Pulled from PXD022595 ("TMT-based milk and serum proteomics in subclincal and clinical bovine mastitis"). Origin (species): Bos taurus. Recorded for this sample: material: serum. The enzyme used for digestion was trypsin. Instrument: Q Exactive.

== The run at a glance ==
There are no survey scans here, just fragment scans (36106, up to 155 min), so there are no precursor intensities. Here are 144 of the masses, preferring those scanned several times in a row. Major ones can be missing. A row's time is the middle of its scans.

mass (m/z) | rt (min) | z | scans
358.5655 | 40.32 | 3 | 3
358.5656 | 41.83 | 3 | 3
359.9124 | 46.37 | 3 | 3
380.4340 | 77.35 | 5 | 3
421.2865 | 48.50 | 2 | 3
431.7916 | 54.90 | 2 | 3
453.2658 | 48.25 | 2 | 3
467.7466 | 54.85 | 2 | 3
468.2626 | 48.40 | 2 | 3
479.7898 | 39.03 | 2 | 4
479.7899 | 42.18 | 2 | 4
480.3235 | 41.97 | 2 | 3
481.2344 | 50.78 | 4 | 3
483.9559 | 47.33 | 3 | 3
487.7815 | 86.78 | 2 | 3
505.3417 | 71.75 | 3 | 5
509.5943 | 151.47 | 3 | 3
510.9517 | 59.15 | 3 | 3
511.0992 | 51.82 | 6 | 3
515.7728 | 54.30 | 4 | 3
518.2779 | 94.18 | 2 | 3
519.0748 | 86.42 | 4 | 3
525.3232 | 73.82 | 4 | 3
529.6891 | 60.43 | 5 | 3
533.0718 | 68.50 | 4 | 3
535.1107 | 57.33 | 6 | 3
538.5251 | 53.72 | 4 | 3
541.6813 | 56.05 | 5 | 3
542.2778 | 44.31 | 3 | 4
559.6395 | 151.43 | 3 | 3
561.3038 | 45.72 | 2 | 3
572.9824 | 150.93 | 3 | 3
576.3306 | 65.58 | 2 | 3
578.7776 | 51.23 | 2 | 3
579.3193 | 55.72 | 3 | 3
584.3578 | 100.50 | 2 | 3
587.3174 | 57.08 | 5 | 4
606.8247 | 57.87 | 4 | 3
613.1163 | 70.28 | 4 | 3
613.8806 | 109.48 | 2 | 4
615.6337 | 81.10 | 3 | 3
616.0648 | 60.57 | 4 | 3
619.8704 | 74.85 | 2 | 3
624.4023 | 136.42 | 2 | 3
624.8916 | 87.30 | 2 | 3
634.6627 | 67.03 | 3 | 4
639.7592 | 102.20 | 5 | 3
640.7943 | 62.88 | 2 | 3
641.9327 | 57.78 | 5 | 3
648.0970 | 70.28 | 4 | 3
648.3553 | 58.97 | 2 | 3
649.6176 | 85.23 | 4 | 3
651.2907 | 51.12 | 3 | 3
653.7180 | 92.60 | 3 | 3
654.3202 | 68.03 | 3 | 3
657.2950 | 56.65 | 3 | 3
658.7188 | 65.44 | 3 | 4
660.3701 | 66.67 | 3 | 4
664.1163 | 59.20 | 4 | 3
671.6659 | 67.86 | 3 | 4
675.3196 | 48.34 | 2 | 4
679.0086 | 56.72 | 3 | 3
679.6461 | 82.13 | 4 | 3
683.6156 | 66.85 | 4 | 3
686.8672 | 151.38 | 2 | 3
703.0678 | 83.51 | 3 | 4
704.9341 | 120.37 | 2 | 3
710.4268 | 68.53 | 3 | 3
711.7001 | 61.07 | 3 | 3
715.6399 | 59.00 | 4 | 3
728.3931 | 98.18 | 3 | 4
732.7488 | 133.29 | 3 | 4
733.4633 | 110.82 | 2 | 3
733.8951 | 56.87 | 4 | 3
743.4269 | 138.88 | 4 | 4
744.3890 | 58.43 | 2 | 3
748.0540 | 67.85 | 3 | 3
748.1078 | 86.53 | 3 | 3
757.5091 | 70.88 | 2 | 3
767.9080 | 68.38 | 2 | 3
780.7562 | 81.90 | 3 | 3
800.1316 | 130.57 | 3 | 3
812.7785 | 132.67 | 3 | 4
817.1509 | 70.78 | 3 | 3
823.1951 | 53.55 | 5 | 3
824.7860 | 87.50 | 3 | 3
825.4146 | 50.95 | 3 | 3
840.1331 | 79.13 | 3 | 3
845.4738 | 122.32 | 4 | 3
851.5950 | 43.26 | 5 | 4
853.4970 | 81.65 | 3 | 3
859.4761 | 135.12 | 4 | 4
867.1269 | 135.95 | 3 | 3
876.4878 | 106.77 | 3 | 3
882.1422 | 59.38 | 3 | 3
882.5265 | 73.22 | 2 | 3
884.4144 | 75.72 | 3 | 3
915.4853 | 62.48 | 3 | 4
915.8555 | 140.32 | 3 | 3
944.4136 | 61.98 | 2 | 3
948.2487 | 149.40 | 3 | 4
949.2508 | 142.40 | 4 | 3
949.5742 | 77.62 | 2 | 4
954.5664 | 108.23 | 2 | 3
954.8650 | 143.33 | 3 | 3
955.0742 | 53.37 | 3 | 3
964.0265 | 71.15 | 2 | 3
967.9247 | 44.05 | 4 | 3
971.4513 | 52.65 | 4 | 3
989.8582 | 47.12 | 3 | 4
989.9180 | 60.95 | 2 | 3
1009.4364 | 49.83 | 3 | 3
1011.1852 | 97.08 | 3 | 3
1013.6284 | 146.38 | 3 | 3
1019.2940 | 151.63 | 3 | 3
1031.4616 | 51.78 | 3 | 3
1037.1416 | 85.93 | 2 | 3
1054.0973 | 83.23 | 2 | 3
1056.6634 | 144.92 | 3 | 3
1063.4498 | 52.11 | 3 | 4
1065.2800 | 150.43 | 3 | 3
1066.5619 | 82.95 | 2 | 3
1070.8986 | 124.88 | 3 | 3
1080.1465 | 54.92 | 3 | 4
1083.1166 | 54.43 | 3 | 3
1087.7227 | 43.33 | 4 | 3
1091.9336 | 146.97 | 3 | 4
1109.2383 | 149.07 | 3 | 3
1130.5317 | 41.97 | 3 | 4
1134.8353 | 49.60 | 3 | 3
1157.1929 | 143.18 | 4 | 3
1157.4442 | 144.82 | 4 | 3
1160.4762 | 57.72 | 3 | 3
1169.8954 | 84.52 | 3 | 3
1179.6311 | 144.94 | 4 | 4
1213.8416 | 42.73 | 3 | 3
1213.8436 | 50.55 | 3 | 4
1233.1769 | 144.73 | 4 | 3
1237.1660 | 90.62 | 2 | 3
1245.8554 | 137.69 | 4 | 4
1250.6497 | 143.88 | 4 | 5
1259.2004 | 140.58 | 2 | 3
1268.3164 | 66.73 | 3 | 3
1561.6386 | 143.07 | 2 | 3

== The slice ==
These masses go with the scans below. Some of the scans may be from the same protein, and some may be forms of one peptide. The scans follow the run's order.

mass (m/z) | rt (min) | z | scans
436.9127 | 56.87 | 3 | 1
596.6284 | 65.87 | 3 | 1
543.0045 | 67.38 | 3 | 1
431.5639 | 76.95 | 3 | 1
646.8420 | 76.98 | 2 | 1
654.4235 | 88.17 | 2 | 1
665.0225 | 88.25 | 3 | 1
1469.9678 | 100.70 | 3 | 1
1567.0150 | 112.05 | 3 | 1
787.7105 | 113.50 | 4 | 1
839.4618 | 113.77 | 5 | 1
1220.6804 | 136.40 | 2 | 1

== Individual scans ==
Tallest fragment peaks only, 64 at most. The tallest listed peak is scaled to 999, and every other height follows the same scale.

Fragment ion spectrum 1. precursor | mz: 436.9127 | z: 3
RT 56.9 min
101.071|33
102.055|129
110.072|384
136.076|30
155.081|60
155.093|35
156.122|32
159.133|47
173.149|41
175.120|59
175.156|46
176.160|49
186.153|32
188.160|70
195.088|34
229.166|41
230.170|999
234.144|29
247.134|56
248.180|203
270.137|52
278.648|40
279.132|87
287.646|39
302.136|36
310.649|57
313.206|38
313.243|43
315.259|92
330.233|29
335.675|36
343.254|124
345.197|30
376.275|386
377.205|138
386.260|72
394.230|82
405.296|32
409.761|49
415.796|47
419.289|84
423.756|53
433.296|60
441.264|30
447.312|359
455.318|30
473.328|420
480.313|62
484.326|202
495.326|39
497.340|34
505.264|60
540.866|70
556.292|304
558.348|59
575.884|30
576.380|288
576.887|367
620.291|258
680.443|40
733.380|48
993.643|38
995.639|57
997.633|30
Leading candidate: [+229.1629]-M[+15.9949]QDLEAK[+229.1629]
Est. probability: 0.99
From: Serpin A3-3 (SERPINA3-3, Q3ZEJ6) (or a close relative)
Identified fragments: y1 (376.275); y2 (447.312); b1 (377.205); b2 (505.264); b3 (620.291); b4 (733.380); y3-H2O (558.348); b2-CH4SO (441.264); b3-CH4SO (556.292); imm. Q (101.071); imm. E (102.055); cleaved tag (230.170)

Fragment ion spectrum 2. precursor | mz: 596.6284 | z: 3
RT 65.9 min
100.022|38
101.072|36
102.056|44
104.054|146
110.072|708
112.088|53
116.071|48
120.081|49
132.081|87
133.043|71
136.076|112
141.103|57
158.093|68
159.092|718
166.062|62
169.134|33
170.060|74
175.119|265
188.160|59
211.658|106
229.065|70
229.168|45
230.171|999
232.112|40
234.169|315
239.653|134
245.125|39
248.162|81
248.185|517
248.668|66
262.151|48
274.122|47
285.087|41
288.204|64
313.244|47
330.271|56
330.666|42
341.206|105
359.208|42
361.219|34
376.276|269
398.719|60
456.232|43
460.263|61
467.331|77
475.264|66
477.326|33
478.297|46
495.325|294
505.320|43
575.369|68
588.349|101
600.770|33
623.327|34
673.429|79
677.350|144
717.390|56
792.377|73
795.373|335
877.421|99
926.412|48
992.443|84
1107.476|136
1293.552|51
Leading candidate: K[+229.1629]HWDDC[+57.0215]ELNVSR
Est. probability: 0.55
Could also be: [+229.1629]-KHWDDC[+57.0215]ELNVSR (prob. 0.40)
From: Histidine-rich glycoprotein (HRG, A0AAA9SPT2)
Identified fragments (top candidate): y1 (175.119); y2 (262.151); y3 (361.219); y4 (475.264); y5 (588.349); y6 (717.390); y7 (877.421); y8 (992.443); y9 (1107.476); y10 (1293.552); b2 (495.325); b3 2+ (341.206); b4 2+ (398.719); b5 2+ (456.232); b7 2+ (600.770); y1-NH3 (158.093); y2-NH3 (245.125); b2-NH3 (478.297); b2-NH3 2+ (239.653); a1 (330.271); a2 (467.331); imm. E (102.056); imm. H (110.072); imm. R-NH3 (112.088); imm. C(cam) (133.043); imm. W (159.092); cleaved tag (230.171)

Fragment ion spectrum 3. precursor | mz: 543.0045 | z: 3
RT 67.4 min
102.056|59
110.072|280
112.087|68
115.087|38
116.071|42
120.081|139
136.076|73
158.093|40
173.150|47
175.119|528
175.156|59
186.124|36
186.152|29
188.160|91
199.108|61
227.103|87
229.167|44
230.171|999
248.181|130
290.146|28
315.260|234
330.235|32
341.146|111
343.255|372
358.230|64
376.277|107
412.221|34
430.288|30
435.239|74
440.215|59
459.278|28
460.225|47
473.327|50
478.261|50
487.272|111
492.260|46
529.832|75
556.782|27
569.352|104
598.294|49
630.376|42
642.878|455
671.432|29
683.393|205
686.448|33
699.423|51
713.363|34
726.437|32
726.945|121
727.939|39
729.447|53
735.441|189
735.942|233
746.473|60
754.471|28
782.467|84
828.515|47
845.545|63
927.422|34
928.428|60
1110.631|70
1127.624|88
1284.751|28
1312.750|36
Leading candidate: [+229.1629]-LPENVVVK[+229.1629]DR
Est. probability: 0.99
From: Serpin A3-3 (SERPINA3-3, Q3ZEJ6) (or a close relative)
Identified fragments: y1 (175.119); y2 (290.146); y4 (746.473); y5 (845.545); y7 2+ (529.832); y9 (1284.751); y9 2+ (642.878); b1 (343.255); b3 (569.352); b4 (683.393); b5 (782.467); b9 2+ (726.945); y1-NH3 (158.093); y3-NH3 (630.376); y4-NH3 (729.447); y5-NH3 (828.515); a1 (315.260); a5 (754.471); internal-PEN (341.146); internal-PENV (440.215); internal-VVK[+229.1629]D (671.432); imm. E (102.056); imm. R-NH3 (112.087); cleaved tag (230.171)

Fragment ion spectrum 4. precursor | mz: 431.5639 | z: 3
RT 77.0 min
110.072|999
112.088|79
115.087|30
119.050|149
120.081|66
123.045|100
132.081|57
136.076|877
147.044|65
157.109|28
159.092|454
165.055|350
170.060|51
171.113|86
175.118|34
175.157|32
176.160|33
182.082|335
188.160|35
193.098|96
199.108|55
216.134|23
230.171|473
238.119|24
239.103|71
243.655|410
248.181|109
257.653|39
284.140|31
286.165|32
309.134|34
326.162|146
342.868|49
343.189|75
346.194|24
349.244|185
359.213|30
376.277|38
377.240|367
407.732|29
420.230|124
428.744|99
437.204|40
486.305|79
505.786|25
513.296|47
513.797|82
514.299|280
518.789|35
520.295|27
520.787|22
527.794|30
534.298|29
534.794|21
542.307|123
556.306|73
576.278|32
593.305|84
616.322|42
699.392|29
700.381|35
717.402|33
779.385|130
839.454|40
Leading candidate: [+229.1629]-FHWRPTGY
Est. probability: 0.99
From: Histidine-rich glycoprotein (HRG, A0AAA9SPT2)
Identified fragments: y1 (182.082); y2 (239.103); y4 (437.204); y5 (593.305); y6 (779.385); b1 (377.240); b2 (514.299); b2 2+ (257.653); b3 (700.381); b4 2+ (428.744); b6 2+ (527.794); b7 2+ (556.306); y5-NH3 (576.278); b4-NH3 (839.454); b4-NH3 2+ (420.230); b6-H2O 2+ (518.789); a1 (349.244); a2 (486.305); internal-PT-CO (171.113); internal-PT (199.108); internal-WR (343.189); imm. H (110.072); imm. R-NH3 (112.088); imm. F (120.081); imm. Y (136.076); imm. W (159.092); cleaved tag (230.171)

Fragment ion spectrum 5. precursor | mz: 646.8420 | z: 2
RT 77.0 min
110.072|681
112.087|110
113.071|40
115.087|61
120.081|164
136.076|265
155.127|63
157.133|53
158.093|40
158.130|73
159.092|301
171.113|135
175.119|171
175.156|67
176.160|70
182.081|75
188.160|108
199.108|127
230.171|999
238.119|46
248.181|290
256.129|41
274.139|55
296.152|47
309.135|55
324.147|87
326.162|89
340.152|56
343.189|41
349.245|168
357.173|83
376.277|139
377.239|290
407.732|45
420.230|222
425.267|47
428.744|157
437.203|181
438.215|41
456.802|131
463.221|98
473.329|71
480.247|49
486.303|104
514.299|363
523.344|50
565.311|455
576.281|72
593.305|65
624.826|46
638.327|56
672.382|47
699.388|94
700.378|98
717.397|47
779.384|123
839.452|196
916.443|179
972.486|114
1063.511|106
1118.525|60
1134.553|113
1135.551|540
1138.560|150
Same neutral mass as scan 4, at another charge and at about the same time. Recurring here: that scan's b1, b2, b3, b4 2+, y1, y4, y5 and y6.
Leading candidate: [+229.1629]-FHWRPTGY
Est. probability: 0.99
From: Histidine-rich glycoprotein (HRG, A0AAA9SPT2)
Identified fragments: y1 (182.081); y3 (340.152); y4 (437.203); y5 (593.305); y6 (779.384); y7 (916.443); b1 (377.239); b2 (514.299); b3 (700.378); b4 2+ (428.744); y5-NH3 (576.281); b4-NH3 (839.452); b4-NH3 2+ (420.230); a1 (349.245); a2 (486.303); a3 (672.382); precursor-NH3 2+ (638.327); internal-PT-CO (171.113); internal-PT (199.108); internal-PTG-H2O (238.119); internal-PTG (256.129); internal-HW-CO (296.152); internal-HW (324.147); internal-WR (343.189); internal-HWR (480.247); imm. H (110.072); imm. R-NH3 (112.087); imm. F (120.081); imm. Y (136.076); imm. W (159.092); cleaved tag (230.171)

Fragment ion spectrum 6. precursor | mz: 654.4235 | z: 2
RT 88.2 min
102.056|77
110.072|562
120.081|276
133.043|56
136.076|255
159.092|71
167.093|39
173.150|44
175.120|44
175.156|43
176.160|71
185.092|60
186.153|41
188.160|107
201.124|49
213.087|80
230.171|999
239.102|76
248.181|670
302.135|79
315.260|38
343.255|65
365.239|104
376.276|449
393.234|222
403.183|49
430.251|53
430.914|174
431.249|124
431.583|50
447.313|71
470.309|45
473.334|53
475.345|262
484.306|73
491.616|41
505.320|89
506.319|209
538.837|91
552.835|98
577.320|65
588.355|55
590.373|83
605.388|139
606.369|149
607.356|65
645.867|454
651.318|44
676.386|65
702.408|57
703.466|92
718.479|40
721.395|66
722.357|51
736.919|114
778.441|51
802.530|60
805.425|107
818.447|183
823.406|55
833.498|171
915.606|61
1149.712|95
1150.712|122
Leading candidate: [+229.1629]-YLVLDVK[+229.1629]
Est. probability: 0.99
From: Histidine-rich glycoprotein (HRG, A0AAA9SPT2)
Identified fragments: y1 (376.276); y2 (475.345); y3 (590.373); y5 (802.530); y6 (915.606); b1 (393.234); b2 (506.319); b3 (605.388); b4 (718.479); b5 (833.498); a1 (365.239); imm. Y (136.076); cleaved tag (230.171)

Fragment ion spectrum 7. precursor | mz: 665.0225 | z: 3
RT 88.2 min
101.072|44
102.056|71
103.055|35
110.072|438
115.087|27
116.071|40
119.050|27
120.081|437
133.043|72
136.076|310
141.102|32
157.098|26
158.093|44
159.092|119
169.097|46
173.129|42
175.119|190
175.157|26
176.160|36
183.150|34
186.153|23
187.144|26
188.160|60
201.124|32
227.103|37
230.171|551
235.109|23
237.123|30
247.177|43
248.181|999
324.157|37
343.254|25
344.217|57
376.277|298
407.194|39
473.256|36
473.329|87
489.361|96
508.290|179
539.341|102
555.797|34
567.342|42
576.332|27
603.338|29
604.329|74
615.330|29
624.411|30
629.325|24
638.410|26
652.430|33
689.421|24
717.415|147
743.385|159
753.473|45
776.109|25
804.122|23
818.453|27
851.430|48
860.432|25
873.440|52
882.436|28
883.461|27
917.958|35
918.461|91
Leading candidate: [+229.1629]-ARGGEGTSYFLDFSVR via the M+2 peak
Est. probability: 0.25
Could also be: something else (prob. 0.75)
From: Histidine-rich glycoprotein (HRG, A0AAA9SPT2), if the peptide is right
Identified fragments: y1 (175.119); y4 (508.290); y7 (883.461); b8 2+ (473.256); y1-NH3 (158.093); imm. E (102.056); imm. F (120.081); imm. Y (136.076); cleaved tag (230.171)

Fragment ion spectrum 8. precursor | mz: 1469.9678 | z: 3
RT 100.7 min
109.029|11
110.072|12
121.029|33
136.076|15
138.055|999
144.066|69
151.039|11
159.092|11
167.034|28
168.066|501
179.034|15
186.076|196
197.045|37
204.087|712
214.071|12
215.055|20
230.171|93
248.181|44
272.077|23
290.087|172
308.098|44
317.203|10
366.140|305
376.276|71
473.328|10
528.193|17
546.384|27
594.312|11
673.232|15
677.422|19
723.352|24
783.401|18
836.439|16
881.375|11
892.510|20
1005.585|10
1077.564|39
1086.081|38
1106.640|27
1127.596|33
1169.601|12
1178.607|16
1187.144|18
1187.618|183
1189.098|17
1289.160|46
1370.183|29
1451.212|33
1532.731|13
Leading candidate: [+229.1629]-SNYELN[+2236.7623]DTLSQMGIK[+229.1629]
Est. probability: 0.90
From: Serpin A3-3 (SERPINA3-3, Q3ZEJ6) (or a close relative)
Identified fragments: y1 (376.276); y3 (546.384); y4 (677.422); y6 (892.510); y7 (1005.585); y8 (1106.640); b1 (317.203); b3 (594.312); b4 (723.352); b5 (836.439); HexNAc fragment (138.055); HexNAc fragment (144.066); HexNAc-2H2O (168.066); HexNAc-H2O (186.076); HexNAc (204.087); NeuGc-H2O (290.087); NeuGc (308.098); HexHexNAc (366.140); Hex2HexNAc (528.193); Y0 2+ (1086.081); Y1 2+ (1187.618); Y2 2+ (1289.160); Y3 2+ (1370.183); Y4 2+ (1451.212); imm. Y (136.076); cleaved tag (230.171)

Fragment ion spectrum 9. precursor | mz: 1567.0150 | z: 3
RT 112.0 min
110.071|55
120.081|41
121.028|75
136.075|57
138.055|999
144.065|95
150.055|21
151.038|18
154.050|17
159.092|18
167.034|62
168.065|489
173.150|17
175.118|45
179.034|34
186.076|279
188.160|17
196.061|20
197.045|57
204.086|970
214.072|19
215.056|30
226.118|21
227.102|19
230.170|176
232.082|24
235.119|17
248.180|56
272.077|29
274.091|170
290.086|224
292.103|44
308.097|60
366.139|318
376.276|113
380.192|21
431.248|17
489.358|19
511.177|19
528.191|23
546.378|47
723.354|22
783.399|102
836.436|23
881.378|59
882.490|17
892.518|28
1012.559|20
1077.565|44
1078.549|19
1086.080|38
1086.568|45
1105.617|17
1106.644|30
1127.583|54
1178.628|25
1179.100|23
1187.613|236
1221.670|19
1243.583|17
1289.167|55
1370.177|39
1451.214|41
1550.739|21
Leading candidate: [+229.1629]-SNYELN[+2527.8577]DTLSQMGIK[+229.1629]
Est. probability: 0.90
From: Serpin A3-3 (SERPINA3-3, Q3ZEJ6) (or a close relative)
Identified fragments: y1 (376.276); y2 (489.358); y3 (546.378); y6 (892.518); y8 (1106.644); y9 (1221.670); b2 (431.248); b4 (723.354); b5 (836.436); HexNAc fragment (138.055); HexNAc fragment (144.065); HexNAc-2H2O (168.065); HexNAc-H2O (186.076); HexNAc (204.086); NeuAc-H2O (274.091); NeuGc-H2O (290.086); NeuAc (292.103); NeuGc (308.097); HexHexNAc (366.139); Hex2HexNAc (528.191); Y0 2+ (1086.080); Y1 2+ (1187.613); Y2 2+ (1289.167); Y3 2+ (1370.177); Y4 2+ (1451.214); imm. Y (136.075); cleaved tag (230.170)

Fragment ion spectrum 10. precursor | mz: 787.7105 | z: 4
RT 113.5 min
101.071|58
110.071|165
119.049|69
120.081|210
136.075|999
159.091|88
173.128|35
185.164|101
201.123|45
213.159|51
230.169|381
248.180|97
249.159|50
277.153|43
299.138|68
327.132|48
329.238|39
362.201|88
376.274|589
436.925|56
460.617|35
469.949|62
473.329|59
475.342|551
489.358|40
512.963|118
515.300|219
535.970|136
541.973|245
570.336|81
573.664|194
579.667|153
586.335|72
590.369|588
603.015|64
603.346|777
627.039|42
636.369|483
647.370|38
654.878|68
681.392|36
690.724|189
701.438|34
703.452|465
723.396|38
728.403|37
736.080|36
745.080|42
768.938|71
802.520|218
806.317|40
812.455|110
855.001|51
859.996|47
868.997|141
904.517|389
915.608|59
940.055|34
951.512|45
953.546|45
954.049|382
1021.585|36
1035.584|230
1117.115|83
Compared with scan 6, the neutral mass is about 1839.98 Da heavier. Recurring here: that scan's y1, y2, y3, y5 and y6.
Leading candidate: [+229.1629]-VADAHLDK[+229.1629]VESIAVYYLVLDVK[+229.1629]
Est. probability: 0.99
From: Histidine-rich glycoprotein (HRG, A0AAA9SPT2)
Identified fragments: y1 (376.274); y2 (475.342); y3 (590.369); y4 (703.452); y5 (802.520); y6 (915.608); b1 (329.238); b3 (515.300); b4 (586.335); b5 (723.396); b5 2+ (362.201); b7 (951.512); b8 2+ (654.878); b8 3+ (436.925); b9 3+ (469.949); b10 2+ (768.938); b10 3+ (512.963); b11 2+ (812.455); b11 3+ (541.973); b12 2+ (868.997); b12 3+ (579.667); b13 2+ (904.517); b13 3+ (603.346); b14 2+ (954.049); b14 3+ (636.369); b15 2+ (1035.584); b15 3+ (690.724); b16 2+ (1117.115); b16 3+ (745.080); b12-H2O 2+ (859.996); internal-SI-CO (173.128); internal-LV-CO (185.164); internal-SI (201.123); internal-LV (213.159); internal-YL-CO (249.159); internal-YL (277.153); internal-YY-CO (299.138); internal-YY (327.132); imm. H (110.071); imm. Y (136.075); cleaved tag (230.169)

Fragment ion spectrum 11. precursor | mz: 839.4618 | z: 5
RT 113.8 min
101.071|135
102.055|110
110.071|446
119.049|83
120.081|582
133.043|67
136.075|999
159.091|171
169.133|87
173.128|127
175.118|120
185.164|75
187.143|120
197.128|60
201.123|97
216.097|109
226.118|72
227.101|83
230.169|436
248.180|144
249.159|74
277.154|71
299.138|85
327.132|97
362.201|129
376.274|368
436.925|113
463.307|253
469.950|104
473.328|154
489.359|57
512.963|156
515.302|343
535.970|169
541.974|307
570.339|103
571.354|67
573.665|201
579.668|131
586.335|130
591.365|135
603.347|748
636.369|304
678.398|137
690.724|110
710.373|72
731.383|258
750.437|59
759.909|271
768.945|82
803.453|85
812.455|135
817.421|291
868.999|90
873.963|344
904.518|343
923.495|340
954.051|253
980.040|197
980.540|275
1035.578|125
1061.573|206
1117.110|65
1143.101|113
Leading candidate: [+229.1629]-VADAHLDK[+229.1629]VESIAVYYLVLDVK[+229.1629]ESDC[+57.0215]PVLSR via the M+2 peak
Est. probability: 0.99
From: Histidine-rich glycoprotein (HRG, A0AAA9SPT2)
Identified fragments: y1 (175.118); y5 (571.354); y6 (731.383); y10 2+ (710.373); y11 2+ (759.909); y12 2+ (817.421); y13 2+ (873.963); y14 2+ (923.495); y15 2+ (980.040); y16 2+ (1061.573); y17 2+ (1143.101); b3 (515.302); b4 (586.335); b5 2+ (362.201); b8 3+ (436.925); b9 3+ (469.950); b10 2+ (768.945); b10 3+ (512.963); b11 2+ (812.455); b11 3+ (541.974); b12 2+ (868.999); b12 3+ (579.668); b13 2+ (904.518); b13 3+ (603.347); b14 2+ (954.051); b14 3+ (636.369); b15 2+ (1035.578); b15 3+ (690.724); b16 2+ (1117.110); b11-H2O 2+ (803.453); internal-PV-CO (169.133); internal-SI-CO (173.128); internal-PV (197.128); internal-SI (201.123); internal-YL-CO (249.159); internal-YL (277.154); internal-YY-CO (299.138); internal-YY (327.132); imm. E (102.055); imm. H (110.071); imm. C(cam) (133.043); imm. Y (136.075); cleaved tag (230.169); y15 2+ 13C (980.540)

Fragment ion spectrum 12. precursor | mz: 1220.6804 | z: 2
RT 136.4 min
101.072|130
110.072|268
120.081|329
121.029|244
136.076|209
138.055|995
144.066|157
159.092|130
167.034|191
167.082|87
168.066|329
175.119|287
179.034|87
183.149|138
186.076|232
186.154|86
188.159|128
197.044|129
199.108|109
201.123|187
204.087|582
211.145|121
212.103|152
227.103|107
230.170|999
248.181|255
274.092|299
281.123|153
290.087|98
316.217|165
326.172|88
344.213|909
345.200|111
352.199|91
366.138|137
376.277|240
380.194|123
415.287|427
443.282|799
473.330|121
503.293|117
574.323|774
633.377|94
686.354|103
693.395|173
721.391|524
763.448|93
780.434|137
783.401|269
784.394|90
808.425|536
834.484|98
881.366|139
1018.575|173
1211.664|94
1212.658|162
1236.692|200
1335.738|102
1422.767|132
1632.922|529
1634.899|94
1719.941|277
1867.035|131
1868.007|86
Leading candidate: [+229.1629]-NVMFSPLSVSMALAFLSLGAR
Est. probability: 0.90
From: Serpin A3-3 (SERPINA3-3, Q3ZEJ6) (or a close relative)
Identified fragments: y1 (175.119); y5 (503.293); y7 (763.448); y8 (834.484); y12 (1236.692); y13 (1335.738); y14 (1422.767); y16 (1632.922); y17 (1719.941); y18 (1867.035); b1 (344.213); b2 (443.282); b3 (574.323); b4 (721.391); b5 (808.425); b7 (1018.575); a1 (316.217); a2 (415.287); a4 (693.395); a5 (780.434); precursor-H2O 2+ (1211.664); internal-PL-CO (183.149); internal-LS (201.123); internal-PL (211.145); imm. F (120.081); cleaved tag (230.170)

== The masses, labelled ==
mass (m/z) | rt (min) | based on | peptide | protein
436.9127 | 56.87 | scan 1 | [+229.1629]-M[+15.9949]QDLEAK[+229.1629] | SERPINA3-3 (or a close relative)
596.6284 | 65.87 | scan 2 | K[+229.1629]HWDDC[+57.0215]ELNVSR (site uncertain) | HRG
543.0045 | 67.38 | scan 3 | [+229.1629]-LPENVVVK[+229.1629]DR | SERPINA3-3 (or a close relative)
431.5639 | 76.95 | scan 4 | [+229.1629]-FHWRPTGY | HRG
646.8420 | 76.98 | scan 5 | [+229.1629]-FHWRPTGY | HRG
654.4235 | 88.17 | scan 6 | [+229.1629]-YLVLDVK[+229.1629] | HRG
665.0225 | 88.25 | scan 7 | [+229.1629]-ARGGEGTSYFLDFSVR via the M+2 peak (only a guess) | HRG, if the peptide is right
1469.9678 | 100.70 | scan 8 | [+229.1629]-SNYELN[+2236.7623]DTLSQMGIK[+229.1629] | SERPINA3-3 (or a close relative)
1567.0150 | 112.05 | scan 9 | [+229.1629]-SNYELN[+2527.8577]DTLSQMGIK[+229.1629] | SERPINA3-3 (or a close relative)
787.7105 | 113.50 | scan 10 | [+229.1629]-VADAHLDK[+229.1629]VESIAVYYLVLDVK[+229.1629] | HRG
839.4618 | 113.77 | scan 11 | [+229.1629]-VADAHLDK[+229.1629]VESIAVYYLVLDVK[+229.1629]ESDC[+57.0215]PVLSR via the M+2 peak | HRG
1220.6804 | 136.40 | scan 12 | [+229.1629]-NVMFSPLSVSMALAFLSLGAR | SERPINA3-3 (or a close relative)

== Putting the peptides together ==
- Scans 1, 3, 8, 9 and 12: 4 peptides of Serpin A3-3 (SERPINA3-3, Q3ZEJ6). These scans cover residues 25-34, 66-86, 277-283 and 313-327 of its 411 residues. Each could also come from a close relative.
- Scans 2, 4, 5, 6, 10 and 11: 5 peptides of Histidine-rich glycoprotein (HRG, A0AAA9SPT2). These scans cover residues 84-126 and 489-496 of its 564 residues. Scan 7 may belong here too.